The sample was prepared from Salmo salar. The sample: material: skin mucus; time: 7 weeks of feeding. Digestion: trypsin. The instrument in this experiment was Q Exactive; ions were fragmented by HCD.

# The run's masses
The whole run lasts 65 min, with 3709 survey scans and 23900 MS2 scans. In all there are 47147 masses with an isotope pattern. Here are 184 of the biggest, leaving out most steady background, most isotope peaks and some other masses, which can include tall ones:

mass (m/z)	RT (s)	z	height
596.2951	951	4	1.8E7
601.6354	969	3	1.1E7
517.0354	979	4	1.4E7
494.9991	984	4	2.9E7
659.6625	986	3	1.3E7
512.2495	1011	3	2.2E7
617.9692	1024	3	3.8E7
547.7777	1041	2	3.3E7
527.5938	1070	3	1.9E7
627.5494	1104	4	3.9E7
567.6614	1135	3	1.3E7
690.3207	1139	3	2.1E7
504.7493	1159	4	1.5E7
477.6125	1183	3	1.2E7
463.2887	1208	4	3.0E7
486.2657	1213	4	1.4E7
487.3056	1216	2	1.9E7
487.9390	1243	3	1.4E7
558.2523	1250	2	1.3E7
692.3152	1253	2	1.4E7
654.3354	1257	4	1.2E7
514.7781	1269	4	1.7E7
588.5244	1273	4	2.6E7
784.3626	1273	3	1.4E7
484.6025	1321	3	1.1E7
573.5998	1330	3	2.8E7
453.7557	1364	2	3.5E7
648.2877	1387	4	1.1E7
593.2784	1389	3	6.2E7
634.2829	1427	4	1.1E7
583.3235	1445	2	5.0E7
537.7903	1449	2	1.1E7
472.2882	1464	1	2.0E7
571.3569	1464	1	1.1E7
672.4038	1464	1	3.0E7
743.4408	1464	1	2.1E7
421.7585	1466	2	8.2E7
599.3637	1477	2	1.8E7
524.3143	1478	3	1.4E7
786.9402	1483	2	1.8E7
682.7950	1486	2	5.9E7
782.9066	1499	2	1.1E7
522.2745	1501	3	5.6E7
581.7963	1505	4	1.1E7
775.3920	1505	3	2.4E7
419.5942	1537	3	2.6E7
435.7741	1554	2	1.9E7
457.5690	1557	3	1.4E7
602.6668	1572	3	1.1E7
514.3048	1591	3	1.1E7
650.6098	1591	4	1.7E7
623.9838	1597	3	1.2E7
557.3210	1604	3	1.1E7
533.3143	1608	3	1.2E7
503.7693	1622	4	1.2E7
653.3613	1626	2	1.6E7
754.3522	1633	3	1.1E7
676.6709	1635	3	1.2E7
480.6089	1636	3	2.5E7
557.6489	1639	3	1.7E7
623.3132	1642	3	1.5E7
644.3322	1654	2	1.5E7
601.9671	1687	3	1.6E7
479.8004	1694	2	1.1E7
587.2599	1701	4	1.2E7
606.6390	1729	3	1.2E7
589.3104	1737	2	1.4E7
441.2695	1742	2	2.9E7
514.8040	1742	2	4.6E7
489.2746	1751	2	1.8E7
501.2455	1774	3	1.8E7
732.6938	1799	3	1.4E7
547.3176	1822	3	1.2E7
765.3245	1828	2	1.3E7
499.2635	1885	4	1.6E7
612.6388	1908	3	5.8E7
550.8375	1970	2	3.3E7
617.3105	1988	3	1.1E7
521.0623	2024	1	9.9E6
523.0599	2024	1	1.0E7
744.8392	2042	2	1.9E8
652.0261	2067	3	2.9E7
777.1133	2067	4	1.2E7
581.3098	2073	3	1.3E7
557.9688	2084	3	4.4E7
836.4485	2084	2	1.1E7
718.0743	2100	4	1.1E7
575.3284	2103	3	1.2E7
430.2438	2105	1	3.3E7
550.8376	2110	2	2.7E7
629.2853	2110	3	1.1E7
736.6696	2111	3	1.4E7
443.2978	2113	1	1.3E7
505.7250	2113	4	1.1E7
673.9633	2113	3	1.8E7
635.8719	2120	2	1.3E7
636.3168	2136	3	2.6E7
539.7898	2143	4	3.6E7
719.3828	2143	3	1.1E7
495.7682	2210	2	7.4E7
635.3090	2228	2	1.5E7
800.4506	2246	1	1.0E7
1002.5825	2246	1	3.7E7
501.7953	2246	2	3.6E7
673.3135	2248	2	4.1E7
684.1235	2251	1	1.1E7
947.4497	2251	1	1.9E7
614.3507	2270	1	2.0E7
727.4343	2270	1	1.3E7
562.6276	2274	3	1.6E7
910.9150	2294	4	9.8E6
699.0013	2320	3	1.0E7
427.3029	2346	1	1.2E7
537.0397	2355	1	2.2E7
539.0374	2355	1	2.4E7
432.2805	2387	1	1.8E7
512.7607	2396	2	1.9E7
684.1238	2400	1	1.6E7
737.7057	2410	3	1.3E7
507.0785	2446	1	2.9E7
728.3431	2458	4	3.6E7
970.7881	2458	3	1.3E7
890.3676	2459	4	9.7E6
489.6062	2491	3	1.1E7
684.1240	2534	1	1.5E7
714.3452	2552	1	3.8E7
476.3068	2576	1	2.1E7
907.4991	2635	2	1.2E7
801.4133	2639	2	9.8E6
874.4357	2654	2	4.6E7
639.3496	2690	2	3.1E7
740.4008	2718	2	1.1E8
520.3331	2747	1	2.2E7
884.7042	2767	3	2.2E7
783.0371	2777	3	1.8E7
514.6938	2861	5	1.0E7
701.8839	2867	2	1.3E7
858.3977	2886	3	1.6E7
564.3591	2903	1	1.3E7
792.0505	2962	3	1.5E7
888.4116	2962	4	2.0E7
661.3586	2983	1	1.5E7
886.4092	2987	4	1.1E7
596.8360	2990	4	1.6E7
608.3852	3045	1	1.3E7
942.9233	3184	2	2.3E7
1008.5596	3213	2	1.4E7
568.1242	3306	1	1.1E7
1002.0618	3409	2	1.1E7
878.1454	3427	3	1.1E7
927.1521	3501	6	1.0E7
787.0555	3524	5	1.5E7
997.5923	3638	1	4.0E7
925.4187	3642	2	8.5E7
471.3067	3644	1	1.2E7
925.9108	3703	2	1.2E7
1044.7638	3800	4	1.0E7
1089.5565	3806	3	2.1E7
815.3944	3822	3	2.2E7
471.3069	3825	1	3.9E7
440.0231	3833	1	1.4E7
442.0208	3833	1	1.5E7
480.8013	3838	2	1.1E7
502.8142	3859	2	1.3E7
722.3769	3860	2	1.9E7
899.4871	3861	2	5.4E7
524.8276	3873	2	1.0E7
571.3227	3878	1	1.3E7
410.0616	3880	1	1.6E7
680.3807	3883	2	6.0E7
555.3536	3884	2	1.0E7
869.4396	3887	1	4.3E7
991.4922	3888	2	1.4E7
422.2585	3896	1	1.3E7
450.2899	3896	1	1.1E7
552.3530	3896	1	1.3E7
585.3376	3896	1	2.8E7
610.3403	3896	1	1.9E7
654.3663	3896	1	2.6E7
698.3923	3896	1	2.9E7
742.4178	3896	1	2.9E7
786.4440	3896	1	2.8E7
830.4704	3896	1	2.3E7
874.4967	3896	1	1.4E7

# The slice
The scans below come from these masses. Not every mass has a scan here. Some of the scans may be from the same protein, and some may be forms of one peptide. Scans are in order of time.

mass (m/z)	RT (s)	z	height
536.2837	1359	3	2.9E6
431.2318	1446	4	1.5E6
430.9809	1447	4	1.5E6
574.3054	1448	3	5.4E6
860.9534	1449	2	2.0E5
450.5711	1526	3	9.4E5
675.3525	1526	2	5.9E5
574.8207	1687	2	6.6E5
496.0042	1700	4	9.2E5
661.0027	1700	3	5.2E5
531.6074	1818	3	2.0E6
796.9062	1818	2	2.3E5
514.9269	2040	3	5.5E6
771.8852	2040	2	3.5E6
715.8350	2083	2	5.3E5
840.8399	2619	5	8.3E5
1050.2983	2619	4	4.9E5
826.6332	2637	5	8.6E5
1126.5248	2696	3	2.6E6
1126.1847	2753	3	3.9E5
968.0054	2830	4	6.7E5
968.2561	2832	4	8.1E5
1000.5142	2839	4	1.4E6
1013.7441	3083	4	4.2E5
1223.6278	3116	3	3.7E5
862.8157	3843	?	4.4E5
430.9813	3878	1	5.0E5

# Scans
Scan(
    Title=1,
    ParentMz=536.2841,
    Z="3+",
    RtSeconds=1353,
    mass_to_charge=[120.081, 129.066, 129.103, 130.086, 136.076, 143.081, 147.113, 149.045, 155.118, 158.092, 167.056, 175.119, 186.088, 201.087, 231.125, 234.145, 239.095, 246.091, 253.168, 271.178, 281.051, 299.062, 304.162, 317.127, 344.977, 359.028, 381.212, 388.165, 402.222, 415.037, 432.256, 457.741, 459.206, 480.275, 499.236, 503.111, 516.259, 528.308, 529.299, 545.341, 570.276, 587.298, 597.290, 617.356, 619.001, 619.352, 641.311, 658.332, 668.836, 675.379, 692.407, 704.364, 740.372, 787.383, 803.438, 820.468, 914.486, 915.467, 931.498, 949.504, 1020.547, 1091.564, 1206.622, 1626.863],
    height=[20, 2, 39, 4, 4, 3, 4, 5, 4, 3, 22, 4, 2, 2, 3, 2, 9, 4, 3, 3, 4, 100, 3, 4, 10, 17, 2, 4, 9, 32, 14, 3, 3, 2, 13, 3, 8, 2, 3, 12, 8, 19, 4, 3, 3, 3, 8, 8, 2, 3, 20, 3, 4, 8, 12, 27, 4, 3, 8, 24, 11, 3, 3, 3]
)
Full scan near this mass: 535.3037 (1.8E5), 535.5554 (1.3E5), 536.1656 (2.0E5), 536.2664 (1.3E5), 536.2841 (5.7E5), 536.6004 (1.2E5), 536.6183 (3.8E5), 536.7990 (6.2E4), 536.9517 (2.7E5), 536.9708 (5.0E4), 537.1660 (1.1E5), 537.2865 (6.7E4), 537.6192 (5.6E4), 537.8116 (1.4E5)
Matched peaks:
147.113  y1
432.256  y3
545.341  y4
692.407  y5
820.468  y6
949.504  y7
1020.547  y8
668.836  y11++
704.364  y12++
271.178  b3
402.222  b4
516.259  b5
587.298  b6
658.332  b7
787.383  b8
129.103  y1-H2O
130.086  y1-NH3
528.308  y4-NH3
675.379  y5-NH3
803.438  y6-NH3
931.498  y7-H2O
253.168  b3-H2O
499.236  b5-NH3
570.276  b6-NH3
641.311  b7-NH3
143.081  internal AA
158.092  internal NA-CO
186.088  internal NA
201.087  internal AE
246.091  internal MN
317.127  internal AMN
388.165  internal AAMN
120.081  Imm-F
Call: KAAMNAAEQFIREK
Estimated confidence: 99%

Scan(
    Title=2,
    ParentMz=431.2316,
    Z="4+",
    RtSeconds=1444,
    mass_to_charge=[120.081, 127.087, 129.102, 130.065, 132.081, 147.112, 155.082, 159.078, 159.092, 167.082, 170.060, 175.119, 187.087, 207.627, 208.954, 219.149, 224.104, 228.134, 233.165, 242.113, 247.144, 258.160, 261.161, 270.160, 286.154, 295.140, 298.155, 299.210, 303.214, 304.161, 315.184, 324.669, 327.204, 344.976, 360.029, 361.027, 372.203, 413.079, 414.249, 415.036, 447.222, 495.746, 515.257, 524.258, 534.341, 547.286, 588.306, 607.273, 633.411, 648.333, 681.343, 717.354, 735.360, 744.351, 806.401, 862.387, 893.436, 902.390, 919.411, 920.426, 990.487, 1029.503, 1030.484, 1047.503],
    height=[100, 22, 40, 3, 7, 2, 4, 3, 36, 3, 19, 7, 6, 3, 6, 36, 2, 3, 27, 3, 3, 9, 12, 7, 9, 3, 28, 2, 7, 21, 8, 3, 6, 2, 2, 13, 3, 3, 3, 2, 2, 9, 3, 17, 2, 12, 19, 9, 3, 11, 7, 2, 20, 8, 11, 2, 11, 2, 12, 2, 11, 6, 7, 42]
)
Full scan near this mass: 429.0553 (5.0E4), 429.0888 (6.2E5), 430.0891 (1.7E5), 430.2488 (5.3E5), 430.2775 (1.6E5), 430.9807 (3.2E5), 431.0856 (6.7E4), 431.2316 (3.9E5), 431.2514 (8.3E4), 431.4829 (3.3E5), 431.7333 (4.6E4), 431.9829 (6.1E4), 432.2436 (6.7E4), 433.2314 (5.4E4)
Matched peaks:
147.112  y1
303.214  y2
547.286  y4
648.333  y5
324.669  y5++
735.360  y6
806.401  y7
893.436  y8
447.222  y8++
990.487  y9
495.746  y9++
1047.503  y10
524.258  y10++
588.306  y11++
681.343  y12++
261.161  b2
129.102  y1-H2O
414.249  y3-H2O
207.627  y3-H2O++
717.354  y6-H2O
1029.503  y10-H2O
1030.484  y10-NH3
515.257  y10-H2O++
233.165  a2
127.087  internal GP-CO
155.082  internal GP
159.078  internal SA
219.149  internal FV-CO
224.104  internal GPS-H2O
242.113  internal GPS
247.144  internal FV
258.160  internal VW-CO
286.154  internal VW
315.184  internal WK
372.203  internal WKG
120.081  Imm-F
159.092  Imm-W
Call: IFVWKGPSASTDERK at M+1
Estimated confidence: 99%

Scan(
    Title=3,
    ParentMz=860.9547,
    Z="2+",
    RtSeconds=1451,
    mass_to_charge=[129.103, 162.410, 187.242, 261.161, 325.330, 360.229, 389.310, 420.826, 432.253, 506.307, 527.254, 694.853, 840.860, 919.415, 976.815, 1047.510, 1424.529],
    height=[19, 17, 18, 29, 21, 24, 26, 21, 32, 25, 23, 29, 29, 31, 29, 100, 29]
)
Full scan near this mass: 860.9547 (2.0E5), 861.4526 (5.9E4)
Matched peaks:
432.253  y3
1047.510  y10
261.161  b2
360.229  b3
129.103  y1-H2O
Call: IFVWKGPSASTDERK
Estimated confidence: 90%

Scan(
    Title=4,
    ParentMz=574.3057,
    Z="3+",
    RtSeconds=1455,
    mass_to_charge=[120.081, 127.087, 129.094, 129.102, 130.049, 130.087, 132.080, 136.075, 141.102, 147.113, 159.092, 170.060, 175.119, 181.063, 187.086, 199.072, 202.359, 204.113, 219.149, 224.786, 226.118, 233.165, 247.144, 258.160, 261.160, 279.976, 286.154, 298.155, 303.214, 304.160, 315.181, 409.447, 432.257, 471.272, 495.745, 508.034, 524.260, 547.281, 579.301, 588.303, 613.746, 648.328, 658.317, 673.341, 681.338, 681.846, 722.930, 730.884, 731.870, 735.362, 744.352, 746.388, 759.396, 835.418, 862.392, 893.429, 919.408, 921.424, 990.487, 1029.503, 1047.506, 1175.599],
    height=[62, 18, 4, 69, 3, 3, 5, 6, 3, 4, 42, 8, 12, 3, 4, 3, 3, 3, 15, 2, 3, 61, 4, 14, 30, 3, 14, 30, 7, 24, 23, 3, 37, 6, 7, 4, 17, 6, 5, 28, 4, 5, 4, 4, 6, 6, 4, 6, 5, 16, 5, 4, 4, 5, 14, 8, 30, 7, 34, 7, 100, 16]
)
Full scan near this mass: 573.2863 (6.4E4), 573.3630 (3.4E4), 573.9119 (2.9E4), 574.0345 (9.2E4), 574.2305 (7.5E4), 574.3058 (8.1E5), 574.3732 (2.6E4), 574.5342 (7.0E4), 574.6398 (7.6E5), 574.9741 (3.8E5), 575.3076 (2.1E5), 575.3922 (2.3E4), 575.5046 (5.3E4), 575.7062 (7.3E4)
The same neutral mass as scan 3, in a different charge state and at about the same time. Shared peaks include that scan's b2, y3 and y10.
Matched peaks:
147.113  y1
303.214  y2
432.257  y3
547.281  y4
648.328  y5
735.362  y6
893.429  y8
990.487  y9
495.745  y9++
1047.506  y10
524.260  y10++
1175.599  y11
588.303  y11++
681.338  y12++
730.884  y13++
261.160  b2
129.102  y1-H2O
130.087  y1-NH3
1029.503  y10-H2O
579.301  b11-NH3++
233.165  a2
219.149  internal FV-CO
247.144  internal FV
258.160  internal VW-CO
286.154  internal VW
315.181  internal WK
471.272  internal VWKG
120.081  Imm-F
159.092  Imm-W
681.846  y12++ isotope
Call: IFVWKGPSASTDERK
Estimated confidence: 99%

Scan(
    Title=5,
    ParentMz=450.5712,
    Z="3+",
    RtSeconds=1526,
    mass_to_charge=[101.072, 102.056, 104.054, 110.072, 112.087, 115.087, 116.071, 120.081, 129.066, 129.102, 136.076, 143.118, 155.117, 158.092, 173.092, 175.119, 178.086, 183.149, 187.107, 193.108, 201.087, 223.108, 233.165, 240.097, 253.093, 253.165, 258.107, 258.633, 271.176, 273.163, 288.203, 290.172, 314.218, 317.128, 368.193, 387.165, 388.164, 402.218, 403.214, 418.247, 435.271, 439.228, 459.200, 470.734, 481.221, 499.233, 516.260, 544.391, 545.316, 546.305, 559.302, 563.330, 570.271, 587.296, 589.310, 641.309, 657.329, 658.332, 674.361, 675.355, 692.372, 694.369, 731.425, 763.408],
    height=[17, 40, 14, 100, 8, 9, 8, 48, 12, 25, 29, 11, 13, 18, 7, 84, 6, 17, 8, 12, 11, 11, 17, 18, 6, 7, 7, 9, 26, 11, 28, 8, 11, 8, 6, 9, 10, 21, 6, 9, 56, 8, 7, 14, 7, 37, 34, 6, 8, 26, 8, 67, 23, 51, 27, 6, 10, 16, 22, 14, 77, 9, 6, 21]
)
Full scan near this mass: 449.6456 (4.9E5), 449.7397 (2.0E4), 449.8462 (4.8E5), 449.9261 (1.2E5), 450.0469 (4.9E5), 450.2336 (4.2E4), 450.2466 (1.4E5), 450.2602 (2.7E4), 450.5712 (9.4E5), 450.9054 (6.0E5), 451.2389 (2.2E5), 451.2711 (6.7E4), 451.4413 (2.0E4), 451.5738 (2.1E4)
Against scan 1, the neutral mass is about 257.14 Da lighter. The peaks in common include that scan's b3, b4, b5, b6 and b7. Shifted by that mass: that scan's y3 to 175.119 (y1 here), y4 to 288.203 (y2 here), y5 to 435.271 (y3 here), y6 to 563.330 (y4 here), y7 to 692.372 (y5 here).
Matched peaks:
175.119  y1
288.203  y2
435.271  y3
563.330  y4
692.372  y5
763.408  y6
271.176  b3
402.218  b4
516.260  b5
258.633  b5++
587.296  b6
658.332  b7
158.092  y1-NH3
418.247  y3-NH3
545.316  y4-H2O
546.305  y4-NH3
674.361  y5-H2O
253.165  b3-H2O
499.233  b5-NH3
570.271  b6-NH3
641.309  b7-NH3
559.302  a6
675.355  prec++
173.092  internal AE-CO
201.087  internal AE
240.097  internal EQ-H2O
258.107  internal EQ
317.128  internal AMN
388.164  internal AAMN
101.072  Imm-Q
102.056  Imm-E
104.054  Imm-M
112.087  Imm-R-NH3
120.081  Imm-F
Call: KAAMNAAEQFIR
Estimated confidence: 99%

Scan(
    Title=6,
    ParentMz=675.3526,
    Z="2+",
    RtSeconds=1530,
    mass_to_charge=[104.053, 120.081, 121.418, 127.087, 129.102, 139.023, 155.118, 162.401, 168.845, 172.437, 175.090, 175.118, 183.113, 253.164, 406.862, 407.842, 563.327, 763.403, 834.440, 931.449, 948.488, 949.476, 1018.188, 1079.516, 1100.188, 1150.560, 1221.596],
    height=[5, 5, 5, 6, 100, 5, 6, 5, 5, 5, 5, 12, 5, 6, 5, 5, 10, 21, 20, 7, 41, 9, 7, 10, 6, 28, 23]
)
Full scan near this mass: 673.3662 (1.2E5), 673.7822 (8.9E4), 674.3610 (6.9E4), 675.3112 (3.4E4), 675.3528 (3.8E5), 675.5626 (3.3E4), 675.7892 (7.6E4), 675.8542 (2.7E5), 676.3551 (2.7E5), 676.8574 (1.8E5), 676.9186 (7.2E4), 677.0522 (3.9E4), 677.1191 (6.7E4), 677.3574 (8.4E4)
Same neutral mass as scan 5, in a different charge state and at about the same time. The peaks in common include that scan's y1, y4 and y6.
Matched peaks:
175.118  y1
563.327  y4
763.403  y6
834.440  y7
948.488  y8
1079.516  y9
1150.560  y10
1221.596  y11
931.449  y8-NH3
183.113  b2-NH3
253.164  b3-H2O
104.053  Imm-M
120.081  Imm-F
Call: KAAMNAAEQFIR
Estimated confidence: 99%

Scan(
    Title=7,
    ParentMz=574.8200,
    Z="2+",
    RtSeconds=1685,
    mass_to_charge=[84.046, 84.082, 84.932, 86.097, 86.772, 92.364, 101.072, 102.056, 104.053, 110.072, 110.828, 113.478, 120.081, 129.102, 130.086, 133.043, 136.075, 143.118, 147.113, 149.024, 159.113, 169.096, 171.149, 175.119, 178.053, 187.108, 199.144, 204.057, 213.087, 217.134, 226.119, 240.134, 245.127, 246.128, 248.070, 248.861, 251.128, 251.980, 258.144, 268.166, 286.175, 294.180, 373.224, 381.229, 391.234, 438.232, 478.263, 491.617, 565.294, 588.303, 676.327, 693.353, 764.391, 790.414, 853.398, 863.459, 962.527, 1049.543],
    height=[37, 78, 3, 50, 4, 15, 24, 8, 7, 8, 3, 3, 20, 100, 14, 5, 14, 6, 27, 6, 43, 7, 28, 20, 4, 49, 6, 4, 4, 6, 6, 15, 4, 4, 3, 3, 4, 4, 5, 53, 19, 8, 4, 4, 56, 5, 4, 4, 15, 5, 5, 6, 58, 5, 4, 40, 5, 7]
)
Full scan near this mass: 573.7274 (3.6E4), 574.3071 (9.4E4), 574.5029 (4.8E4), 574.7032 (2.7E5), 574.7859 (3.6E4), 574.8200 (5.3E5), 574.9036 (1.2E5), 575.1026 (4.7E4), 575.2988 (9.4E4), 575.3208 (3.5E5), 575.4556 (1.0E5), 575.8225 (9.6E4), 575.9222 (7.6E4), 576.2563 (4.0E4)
Matched peaks:
147.113  y1
294.180  y2
391.234  y3
478.263  y4
565.294  y5
693.353  y6
764.391  y7
863.459  y8
962.527  y9
187.108  b2
286.175  b3
129.102  y1-H2O
130.086  y1-NH3
373.224  y3-H2O
676.327  y6-NH3
169.096  b2-H2O
268.166  b3-H2O
159.113  a2
171.149  internal VV-CO
199.144  internal VV
217.134  internal PF-CO
245.127  internal PF
84.046  Imm-Q-NH3
84.082  Imm-K-NH3
101.072  Imm-Q
120.081  Imm-F
Call: VSVVAQSSPFK
Estimated confidence: 99%

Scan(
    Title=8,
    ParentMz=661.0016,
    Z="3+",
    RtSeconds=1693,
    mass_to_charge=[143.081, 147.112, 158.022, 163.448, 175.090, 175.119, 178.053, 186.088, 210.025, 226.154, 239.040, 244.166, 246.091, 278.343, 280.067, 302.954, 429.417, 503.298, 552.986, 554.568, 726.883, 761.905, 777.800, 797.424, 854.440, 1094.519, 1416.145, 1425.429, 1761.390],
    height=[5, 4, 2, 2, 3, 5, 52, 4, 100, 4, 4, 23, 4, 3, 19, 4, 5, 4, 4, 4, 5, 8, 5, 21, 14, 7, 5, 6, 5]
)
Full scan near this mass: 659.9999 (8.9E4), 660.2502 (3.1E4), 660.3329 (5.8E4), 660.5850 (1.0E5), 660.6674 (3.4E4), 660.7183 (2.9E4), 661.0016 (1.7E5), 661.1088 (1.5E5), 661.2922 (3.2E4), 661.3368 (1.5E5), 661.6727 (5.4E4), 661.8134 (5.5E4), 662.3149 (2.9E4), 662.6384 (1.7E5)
Matched peaks:
147.112  y1
244.166  y2
761.905  y12++
797.424  y13++
854.440  y14++
143.081  b2
226.154  y2-H2O
Call: AAMNAAEQFIREKNYPK
Estimated confidence: 90%

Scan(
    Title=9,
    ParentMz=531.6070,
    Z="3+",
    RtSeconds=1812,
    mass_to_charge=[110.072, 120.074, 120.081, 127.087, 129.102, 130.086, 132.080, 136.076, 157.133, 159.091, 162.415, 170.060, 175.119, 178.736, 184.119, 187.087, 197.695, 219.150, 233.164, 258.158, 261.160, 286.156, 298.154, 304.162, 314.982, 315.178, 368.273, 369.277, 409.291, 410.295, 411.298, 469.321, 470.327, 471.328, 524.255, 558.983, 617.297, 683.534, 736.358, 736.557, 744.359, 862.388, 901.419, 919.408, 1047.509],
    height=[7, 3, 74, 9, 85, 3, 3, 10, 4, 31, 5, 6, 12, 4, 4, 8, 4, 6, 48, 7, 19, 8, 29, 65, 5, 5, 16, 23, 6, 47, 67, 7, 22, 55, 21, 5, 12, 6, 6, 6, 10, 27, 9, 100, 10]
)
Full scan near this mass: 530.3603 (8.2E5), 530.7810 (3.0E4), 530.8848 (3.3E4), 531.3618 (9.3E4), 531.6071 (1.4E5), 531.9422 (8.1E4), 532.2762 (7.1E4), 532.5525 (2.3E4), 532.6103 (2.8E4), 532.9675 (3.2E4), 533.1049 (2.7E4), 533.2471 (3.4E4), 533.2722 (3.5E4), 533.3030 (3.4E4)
Relative to scan 3, this peptide measures about 128.10 Da lighter. The peaks in common include scan 3's b2. Shifted by that mass: that scan's y3 to 304.162 (y2 here), y10 to 919.408 (y9 here).
Matched peaks:
175.119  y1
304.162  y2
862.388  y8
919.408  y9
1047.509  y10
524.255  y10++
617.297  y11++
261.160  b2
233.164  a2
258.158  internal VW-CO
286.156  internal VW
120.081  Imm-F
159.091  Imm-W
Call: IFVWKGPSASTDER
Estimated confidence: 99%

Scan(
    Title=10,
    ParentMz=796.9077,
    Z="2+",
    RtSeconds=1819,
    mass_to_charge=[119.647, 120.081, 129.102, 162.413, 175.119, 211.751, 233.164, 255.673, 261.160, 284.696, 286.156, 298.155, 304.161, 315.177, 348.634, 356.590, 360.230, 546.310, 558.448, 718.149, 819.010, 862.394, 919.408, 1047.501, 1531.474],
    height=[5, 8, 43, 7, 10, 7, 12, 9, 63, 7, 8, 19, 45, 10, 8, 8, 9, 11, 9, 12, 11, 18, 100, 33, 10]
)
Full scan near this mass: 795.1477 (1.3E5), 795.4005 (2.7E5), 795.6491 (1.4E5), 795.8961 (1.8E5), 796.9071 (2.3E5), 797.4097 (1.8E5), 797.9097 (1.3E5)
Same neutral mass as scan 9, at another charge and at about the same time. The peaks in common include that scan's b2, y1, y2, y8, y9 and y10.
Matched peaks:
175.119  y1
304.161  y2
862.394  y8
919.408  y9
1047.501  y10
261.160  b2
360.230  b3
546.310  b4
286.156  y2-H2O
233.164  a2
120.081  Imm-F
Call: IFVWKGPSASTDER
Estimated confidence: 99%

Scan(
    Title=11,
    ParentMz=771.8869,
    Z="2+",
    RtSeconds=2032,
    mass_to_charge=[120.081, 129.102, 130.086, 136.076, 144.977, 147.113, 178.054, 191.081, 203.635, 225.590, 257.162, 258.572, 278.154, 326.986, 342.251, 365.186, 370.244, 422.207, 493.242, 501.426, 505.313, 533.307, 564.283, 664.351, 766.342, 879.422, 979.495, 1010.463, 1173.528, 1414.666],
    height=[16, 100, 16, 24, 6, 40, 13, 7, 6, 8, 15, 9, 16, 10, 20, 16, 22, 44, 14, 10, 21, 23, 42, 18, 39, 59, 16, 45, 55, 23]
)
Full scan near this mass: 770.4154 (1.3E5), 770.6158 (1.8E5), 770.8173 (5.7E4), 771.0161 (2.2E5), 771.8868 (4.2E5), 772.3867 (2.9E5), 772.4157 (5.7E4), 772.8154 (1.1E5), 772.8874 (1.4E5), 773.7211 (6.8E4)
Matched peaks:
147.113  y1
278.154  y2
365.186  y3
422.207  y4
493.242  y5
564.283  y6
766.342  y8
879.422  y9
1010.463  y10
1173.528  y11
1414.666  y14
257.162  b3
370.244  b4
533.307  b5
664.351  b6
979.495  b9
129.102  y1-H2O
130.086  y1-NH3
342.251  a4
505.313  a5
136.076  Imm-Y
Call: KGALYMISDAAGSMK
Estimated confidence: 99%

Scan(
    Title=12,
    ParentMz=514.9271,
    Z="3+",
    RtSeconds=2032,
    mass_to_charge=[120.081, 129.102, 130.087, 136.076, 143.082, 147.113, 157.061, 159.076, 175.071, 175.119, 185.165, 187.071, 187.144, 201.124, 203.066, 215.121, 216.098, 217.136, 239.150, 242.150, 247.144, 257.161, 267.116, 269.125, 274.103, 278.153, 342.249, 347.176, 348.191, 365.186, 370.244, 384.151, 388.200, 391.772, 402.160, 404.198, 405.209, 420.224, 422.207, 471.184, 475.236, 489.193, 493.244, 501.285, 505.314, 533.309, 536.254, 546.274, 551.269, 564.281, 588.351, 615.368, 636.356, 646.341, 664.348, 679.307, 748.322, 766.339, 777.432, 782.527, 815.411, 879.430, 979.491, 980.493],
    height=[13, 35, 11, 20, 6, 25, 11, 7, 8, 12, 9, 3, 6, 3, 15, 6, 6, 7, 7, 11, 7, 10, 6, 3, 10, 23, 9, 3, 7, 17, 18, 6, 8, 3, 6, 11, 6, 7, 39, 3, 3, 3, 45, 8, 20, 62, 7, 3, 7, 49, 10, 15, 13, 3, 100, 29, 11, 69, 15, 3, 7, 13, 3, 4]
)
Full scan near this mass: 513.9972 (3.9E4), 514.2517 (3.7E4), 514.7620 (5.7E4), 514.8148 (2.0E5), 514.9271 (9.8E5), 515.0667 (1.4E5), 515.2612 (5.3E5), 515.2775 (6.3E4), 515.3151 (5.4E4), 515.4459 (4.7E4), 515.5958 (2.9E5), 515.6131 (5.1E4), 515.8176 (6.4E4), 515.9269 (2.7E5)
The same neutral mass as scan 11, at another charge and at about the same time. Recurring here: that scan's y1, y2, y3, y4, y5, y6, y8 and y9.
Matched peaks:
147.113  y1
278.153  y2
365.186  y3
422.207  y4
493.244  y5
564.281  y6
679.307  y7
766.339  y8
879.430  y9
257.161  b3
370.244  b4
533.309  b5
664.348  b6
777.432  b7
979.491  b9
129.102  y1-H2O
130.087  y1-NH3
347.176  y3-H2O
404.198  y4-H2O
475.236  y5-H2O
546.274  y6-H2O
748.322  y8-H2O
239.150  b3-H2O
646.341  b6-H2O
342.249  a4
505.314  a5
636.356  a6
143.082  internal AA
159.076  internal DA-CO
175.071  internal SD-CO
187.071  internal DA
201.124  internal IS
203.066  internal SD
216.098  internal AGS
242.150  internal GAL
274.103  internal SDA
348.191  internal ALY
136.076  Imm-Y
980.493  b9 isotope
Call: KGALYMISDAAGSMK
Estimated confidence: 99%

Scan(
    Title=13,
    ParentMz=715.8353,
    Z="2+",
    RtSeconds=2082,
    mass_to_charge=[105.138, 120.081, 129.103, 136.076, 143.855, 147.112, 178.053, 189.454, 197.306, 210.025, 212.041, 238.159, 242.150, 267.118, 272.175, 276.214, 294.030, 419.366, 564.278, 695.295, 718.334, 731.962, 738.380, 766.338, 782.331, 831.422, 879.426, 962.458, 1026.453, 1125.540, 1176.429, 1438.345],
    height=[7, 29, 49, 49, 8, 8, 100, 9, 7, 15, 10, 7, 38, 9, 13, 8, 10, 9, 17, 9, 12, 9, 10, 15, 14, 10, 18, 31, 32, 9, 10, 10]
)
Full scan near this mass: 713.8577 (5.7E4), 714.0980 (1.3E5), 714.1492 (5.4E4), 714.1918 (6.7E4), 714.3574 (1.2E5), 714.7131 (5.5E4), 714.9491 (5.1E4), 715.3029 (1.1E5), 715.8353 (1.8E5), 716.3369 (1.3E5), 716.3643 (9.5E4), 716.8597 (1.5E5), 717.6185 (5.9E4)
Compared with scan 11, the neutral mass is about 112.10 Da lighter. The peaks in common include scan 11's y1, y6, y8 and y9.
Matched peaks:
147.112  y1
564.278  y6
766.338  y8
879.426  y9
1026.453  y10
242.150  b3
129.103  y1-H2O
962.458  y10-CH4SO
136.076  Imm-Y
Call: GALYM[Oxidation]ISDAAGSMK
Estimated confidence: 90%

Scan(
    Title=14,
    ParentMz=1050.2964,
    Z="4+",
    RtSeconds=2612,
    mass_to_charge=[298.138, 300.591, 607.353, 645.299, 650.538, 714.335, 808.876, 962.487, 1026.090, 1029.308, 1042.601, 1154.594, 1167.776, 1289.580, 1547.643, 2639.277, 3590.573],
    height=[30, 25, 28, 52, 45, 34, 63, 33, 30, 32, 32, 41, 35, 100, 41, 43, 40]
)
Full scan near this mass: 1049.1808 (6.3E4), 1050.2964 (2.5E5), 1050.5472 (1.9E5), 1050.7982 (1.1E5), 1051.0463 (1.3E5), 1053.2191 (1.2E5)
Matched peaks:
962.487  y8
1289.580  y11
645.299  y11++
1154.594  b11
298.138  internal PEA
Call: AKLQIVEEGGEPEAIINALGPKPNIPAGTPDDETVERSNK at M+1
Estimated confidence: 50%
Could also be: anything else (50%)

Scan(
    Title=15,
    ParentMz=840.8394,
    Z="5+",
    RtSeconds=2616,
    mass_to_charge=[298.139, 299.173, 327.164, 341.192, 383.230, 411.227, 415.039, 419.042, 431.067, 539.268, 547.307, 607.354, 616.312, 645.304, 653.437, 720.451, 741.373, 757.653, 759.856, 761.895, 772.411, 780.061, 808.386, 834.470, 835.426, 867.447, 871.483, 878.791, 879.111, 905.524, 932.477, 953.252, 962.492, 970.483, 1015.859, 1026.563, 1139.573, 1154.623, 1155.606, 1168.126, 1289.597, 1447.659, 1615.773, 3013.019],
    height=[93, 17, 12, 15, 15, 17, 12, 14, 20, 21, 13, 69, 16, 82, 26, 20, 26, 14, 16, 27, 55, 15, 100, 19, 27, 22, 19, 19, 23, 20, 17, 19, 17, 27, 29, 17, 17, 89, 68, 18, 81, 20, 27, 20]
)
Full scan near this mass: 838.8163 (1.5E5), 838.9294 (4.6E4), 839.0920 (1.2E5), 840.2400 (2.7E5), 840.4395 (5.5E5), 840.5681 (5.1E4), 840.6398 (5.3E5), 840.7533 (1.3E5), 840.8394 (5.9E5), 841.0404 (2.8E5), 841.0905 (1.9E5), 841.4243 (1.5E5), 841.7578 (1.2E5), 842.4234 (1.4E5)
Matched peaks:
962.492  y8
539.268  y9++
1289.597  y11
645.304  y11++
1447.659  y13
759.856  y14++
1615.773  y15
808.386  y15++
970.483  y18++
741.373  y21+++
653.437  b6
1154.623  b11
616.312  y5-NH3
383.230  b7-NH3++
298.139  internal PEA
299.173  internal INA
411.227  internal PEAI
Call: AKLQIVEEGGEPEAIINALGPKPNIPAGTPDDETVERSNK at M+3
Estimated confidence: 70%
Could also be: AKLQIVEEGGEPEAIIN[Deamidated]ALGPKPNIPAGTPDDETVERSNK at M+2 (15%)
Deamidation and a 13C precursor both add about 1 Da.

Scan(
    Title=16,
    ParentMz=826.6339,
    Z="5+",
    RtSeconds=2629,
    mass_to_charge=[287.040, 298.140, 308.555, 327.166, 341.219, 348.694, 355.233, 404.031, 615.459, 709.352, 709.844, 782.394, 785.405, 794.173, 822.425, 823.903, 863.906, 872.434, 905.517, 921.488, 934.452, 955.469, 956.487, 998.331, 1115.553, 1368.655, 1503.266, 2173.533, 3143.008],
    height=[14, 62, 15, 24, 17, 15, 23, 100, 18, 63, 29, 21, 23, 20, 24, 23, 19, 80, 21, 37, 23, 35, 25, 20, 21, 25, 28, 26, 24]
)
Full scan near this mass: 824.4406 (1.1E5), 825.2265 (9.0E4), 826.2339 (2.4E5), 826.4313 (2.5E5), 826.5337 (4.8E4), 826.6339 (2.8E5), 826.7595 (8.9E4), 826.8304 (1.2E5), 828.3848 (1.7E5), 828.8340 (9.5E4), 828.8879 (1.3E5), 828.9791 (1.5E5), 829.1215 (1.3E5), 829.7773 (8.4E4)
Matched peaks:
709.352  y12++
823.903  y15++
872.434  y16++
355.233  b3
955.469  b9
863.906  y16-NH3++
822.425  prec-H2O^5
298.140  internal PEA
327.166  internal PAGT
341.219  internal QIV
Call: LQIVEEGGEPEAIINALGPKPNIPAGTPDDETVERSNKK at M+3
Estimated confidence: 55%
Could also be: anything else (45%)

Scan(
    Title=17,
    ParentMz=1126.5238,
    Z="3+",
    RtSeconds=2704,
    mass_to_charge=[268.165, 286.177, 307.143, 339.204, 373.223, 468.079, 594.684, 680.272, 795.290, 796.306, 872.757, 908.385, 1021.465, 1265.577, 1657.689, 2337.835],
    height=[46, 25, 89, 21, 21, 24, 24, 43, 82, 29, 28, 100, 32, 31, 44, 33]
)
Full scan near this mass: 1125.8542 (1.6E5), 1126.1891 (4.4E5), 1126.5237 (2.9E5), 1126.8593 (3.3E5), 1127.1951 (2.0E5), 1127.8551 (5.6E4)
Matched peaks:
307.143  y2
680.272  y6
795.290  y7
908.385  y8
1021.465  y9
1657.689  y14
286.177  b3
268.165  b3-H2O
373.223  internal PFK
Call: VSVVAQSSPFKQEMLSPSEC[Carbamidomethyl]YILDNGSDC[Carbamidomethyl]K at M+2
Estimated confidence: 60%
Could also be: anything else (40%)

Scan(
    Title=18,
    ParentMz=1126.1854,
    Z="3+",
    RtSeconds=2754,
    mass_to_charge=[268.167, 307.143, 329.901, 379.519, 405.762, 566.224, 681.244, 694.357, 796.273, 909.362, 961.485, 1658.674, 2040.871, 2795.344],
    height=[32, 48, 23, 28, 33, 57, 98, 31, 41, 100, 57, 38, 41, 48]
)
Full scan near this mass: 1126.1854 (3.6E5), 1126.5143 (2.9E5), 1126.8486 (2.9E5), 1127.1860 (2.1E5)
Matched peaks:
307.143  y2
566.224  y5
681.244  y6
796.273  y7
909.362  y8
1658.674  y14
694.357  b13++
268.167  b3-H2O
Call: VSVVAQSSPFKQEMLSPSEC[Carbamidomethyl]YILDN[Deamidated]GSDC[Carbamidomethyl]K
Estimated confidence: 60%
Could also be: anything else (40%)

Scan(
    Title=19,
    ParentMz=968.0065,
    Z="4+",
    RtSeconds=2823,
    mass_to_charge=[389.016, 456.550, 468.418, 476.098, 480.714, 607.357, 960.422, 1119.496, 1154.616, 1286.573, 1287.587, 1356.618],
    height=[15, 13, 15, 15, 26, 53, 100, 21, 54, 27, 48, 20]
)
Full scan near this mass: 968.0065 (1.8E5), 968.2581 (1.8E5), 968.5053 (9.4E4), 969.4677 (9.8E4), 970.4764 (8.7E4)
Matched peaks:
960.422  y8
480.714  y8++
1286.573  y12
1154.616  b11
1287.587  y12 isotope
Call: AKLQIVEEGGEPEAIINALGPKPNIPAGTPDDETVER at M+1
Estimated confidence: 60%
Could also be: anything else (40%)

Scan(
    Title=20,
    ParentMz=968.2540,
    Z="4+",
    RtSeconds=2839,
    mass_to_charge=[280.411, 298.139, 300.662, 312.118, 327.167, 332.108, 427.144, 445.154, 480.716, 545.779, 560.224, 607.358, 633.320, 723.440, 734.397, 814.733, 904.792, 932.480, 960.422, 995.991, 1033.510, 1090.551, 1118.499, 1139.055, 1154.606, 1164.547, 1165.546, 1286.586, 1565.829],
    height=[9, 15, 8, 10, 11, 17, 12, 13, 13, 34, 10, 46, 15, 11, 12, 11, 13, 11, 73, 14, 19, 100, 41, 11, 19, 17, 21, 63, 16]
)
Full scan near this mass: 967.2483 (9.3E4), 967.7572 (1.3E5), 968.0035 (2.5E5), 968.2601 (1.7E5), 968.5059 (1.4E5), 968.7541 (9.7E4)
Matched peaks:
633.320  y5
960.422  y8
480.716  y8++
1118.499  y10
1286.586  y12
1154.606  b11
298.139  internal PEA
327.167  internal PAGT
Call: AKLQIVEEGGEPEAIINALGPKPNIPAGTPDDETVER at M+2
Estimated confidence: 40%
Could also be: AKLQIVEEGGEPEAIIN[Deamidated]ALGPKPNIPAGTPDDETVER at M+1 (10%); AKLQIVEEGGEPEAIINALGPKPN[Deamidated]IPAGTPDDETVER at M+1 (5%); anything else (45%)
Deamidation and a 13C precursor both add about 1 Da.

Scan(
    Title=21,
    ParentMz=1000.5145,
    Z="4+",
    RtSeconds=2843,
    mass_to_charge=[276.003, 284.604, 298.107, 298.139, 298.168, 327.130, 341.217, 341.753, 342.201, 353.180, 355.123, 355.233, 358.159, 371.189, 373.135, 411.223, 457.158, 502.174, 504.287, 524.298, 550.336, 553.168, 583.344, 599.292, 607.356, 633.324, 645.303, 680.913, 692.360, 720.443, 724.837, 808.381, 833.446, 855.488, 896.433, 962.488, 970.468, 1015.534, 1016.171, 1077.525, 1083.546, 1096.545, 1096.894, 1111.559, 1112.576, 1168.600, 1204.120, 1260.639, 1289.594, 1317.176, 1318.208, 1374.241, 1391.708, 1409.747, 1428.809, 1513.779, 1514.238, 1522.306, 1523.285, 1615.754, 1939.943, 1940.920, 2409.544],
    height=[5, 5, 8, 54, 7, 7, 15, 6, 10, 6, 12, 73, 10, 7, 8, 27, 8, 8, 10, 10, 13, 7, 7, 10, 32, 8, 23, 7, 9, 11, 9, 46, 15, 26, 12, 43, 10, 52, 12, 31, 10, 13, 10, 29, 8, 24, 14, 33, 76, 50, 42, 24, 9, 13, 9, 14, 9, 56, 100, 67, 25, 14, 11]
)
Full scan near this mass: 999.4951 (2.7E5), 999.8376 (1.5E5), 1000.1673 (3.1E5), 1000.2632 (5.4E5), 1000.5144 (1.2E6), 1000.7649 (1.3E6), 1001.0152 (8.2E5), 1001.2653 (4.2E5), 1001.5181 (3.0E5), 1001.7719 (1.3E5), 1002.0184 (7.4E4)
Matched peaks:
504.287  y4
633.324  y5
833.446  y7
962.488  y8
1077.525  y9
1289.594  y11
645.303  y11++
1615.754  y15
808.381  y15++
1939.943  y18
970.468  y18++
1111.559  y21++
1260.639  y24++
1317.176  y25++
355.233  b3
583.344  b5
1513.779  y29-NH3++
298.139  internal PEA
341.217  internal QIV
342.201  internal IVE
358.159  internal VEE
373.135  internal EEGG
411.223  internal PEAI
457.158  internal PDDE
550.336  internal PKPNI
Call: LQIVEEGGEPEAIINALGPKPNIPAGTPDDETVERSNK at M+1
Estimated confidence: 90%

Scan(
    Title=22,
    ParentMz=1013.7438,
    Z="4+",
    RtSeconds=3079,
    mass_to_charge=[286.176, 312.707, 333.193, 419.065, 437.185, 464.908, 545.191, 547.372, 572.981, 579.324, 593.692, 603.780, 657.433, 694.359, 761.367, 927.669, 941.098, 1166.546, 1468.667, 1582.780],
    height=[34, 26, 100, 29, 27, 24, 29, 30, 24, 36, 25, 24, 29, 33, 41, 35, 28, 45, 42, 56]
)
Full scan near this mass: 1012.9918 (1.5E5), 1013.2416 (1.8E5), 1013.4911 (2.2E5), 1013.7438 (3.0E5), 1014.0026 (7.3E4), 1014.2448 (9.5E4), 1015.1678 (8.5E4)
Matched peaks:
333.193  y2
579.324  y4
1468.667  y12
286.176  b3
694.359  b13++
437.185  internal C[Carbamidomethyl]YI
Call: VSVVAQSSPFKQEMLSPSEC[Carbamidomethyl]YILDNGSDC[Carbamidomethyl]KIFVWK at M+3
Estimated confidence: 60%
Could also be: anything else (40%)

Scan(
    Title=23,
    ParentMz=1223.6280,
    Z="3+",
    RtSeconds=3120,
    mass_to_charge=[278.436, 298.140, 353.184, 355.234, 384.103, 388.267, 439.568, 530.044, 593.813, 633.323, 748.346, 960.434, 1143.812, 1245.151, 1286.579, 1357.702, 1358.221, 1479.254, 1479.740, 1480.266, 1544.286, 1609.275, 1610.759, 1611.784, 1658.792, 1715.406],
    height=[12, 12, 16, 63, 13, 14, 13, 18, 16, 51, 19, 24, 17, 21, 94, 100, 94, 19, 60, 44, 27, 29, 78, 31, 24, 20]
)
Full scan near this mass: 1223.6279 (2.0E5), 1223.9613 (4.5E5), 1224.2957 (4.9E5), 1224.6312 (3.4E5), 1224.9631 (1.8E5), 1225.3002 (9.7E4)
Matched peaks:
633.323  y5
748.346  y6
960.434  y8
1286.579  y12
1610.759  y15
1357.702  y26++
1479.254  y29++
355.234  b3
298.140  internal PEA
Call: LQIVEEGGEPEAIINALGPKPNIPAGTPDDETVER
Estimated confidence: 60%
Could also be: anything else (40%)

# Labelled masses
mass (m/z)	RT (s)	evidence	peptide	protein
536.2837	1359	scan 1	KAAMNAAEQFIREK	Gelsolin (A0A1S3PAL0)
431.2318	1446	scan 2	IFVWKGPSASTDERK at M+1	Gelsolin (A0A1S3PAL0)
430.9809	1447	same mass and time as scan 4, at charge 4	IFVWKGPSASTDERK	Gelsolin (A0A1S3PAL0)
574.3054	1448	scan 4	IFVWKGPSASTDERK	Gelsolin (A0A1S3PAL0)
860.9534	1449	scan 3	IFVWKGPSASTDERK	Gelsolin (A0A1S3PAL0)
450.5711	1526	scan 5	KAAMNAAEQFIR	Gelsolin (A0A1S3PAL0)
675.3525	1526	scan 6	KAAMNAAEQFIR	Gelsolin (A0A1S3PAL0)
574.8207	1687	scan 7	VSVVAQSSPFK	Gelsolin (A0A1S3PAL0)
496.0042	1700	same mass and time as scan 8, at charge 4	AAMNAAEQFIREKNYPK	Gelsolin (A0A1S3PAL0)
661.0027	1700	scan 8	AAMNAAEQFIREKNYPK	Gelsolin (A0A1S3PAL0)
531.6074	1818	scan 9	IFVWKGPSASTDER	Gelsolin (A0A1S3PAL0)
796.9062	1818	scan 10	IFVWKGPSASTDER	Gelsolin (A0A1S3PAL0)
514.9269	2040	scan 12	KGALYMISDAAGSMK	Gelsolin (A0A1S3PAL0)
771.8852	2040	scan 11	KGALYMISDAAGSMK	Gelsolin (A0A1S3PAL0)
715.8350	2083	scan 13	GALYM[Oxidation]ISDAAGSMK	Gelsolin (A0A1S3PAL0)
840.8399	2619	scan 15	AKLQIVEEGGEPEAIINALGPKPNIPAGTPDDETVERSNK at M+3 (uncertain)	Gelsolin (A0A1S3PAL0)
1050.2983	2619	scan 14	AKLQIVEEGGEPEAIINALGPKPNIPAGTPDDETVERSNK at M+1 (uncertain)	Gelsolin (A0A1S3PAL0), if the peptide is right
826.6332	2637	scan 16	LQIVEEGGEPEAIINALGPKPNIPAGTPDDETVERSNKK at M+3 (uncertain)	Gelsolin (A0A1S3PAL0), if the peptide is right
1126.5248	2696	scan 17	VSVVAQSSPFKQEMLSPSEC[Carbamidomethyl]YILDNGSDC[Carbamidomethyl]K at M+2 (uncertain)	Gelsolin (A0A1S3PAL0), if the peptide is right
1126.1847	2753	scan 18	VSVVAQSSPFKQEMLSPSEC[Carbamidomethyl]YILDN[Deamidated]GSDC[Carbamidomethyl]K (uncertain)	Gelsolin (A0A1S3PAL0), if the peptide is right
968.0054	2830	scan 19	AKLQIVEEGGEPEAIINALGPKPNIPAGTPDDETVER at M+1 (uncertain)	Gelsolin (A0A1S3PAL0), if the peptide is right
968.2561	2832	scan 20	AKLQIVEEGGEPEAIINALGPKPNIPAGTPDDETVER at M+2 (only a guess)	Gelsolin (A0A1S3PAL0), if the peptide is right
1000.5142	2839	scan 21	LQIVEEGGEPEAIINALGPKPNIPAGTPDDETVERSNK at M+1	Gelsolin (A0A1S3PAL0)
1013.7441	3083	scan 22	VSVVAQSSPFKQEMLSPSEC[Carbamidomethyl]YILDNGSDC[Carbamidomethyl]KIFVWK at M+3 (uncertain)	Gelsolin (A0A1S3PAL0), if the peptide is right
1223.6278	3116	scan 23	LQIVEEGGEPEAIINALGPKPNIPAGTPDDETVER (uncertain)	Gelsolin (A0A1S3PAL0), if the peptide is right
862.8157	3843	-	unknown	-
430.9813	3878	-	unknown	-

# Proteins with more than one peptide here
- Scans 1, 2, 3, 4, 5, 6, 7, 8, 9, 10, 11, 12, 13, 15 and 21: 10 peptides of Gelsolin (LOC106584171, A0A1S3PAL0). These scans cover residues 200-265 and 285-316 of its 720 residues. Scans 14, 16, 17, 18, 19, 20, 22 and 23 may belong here too.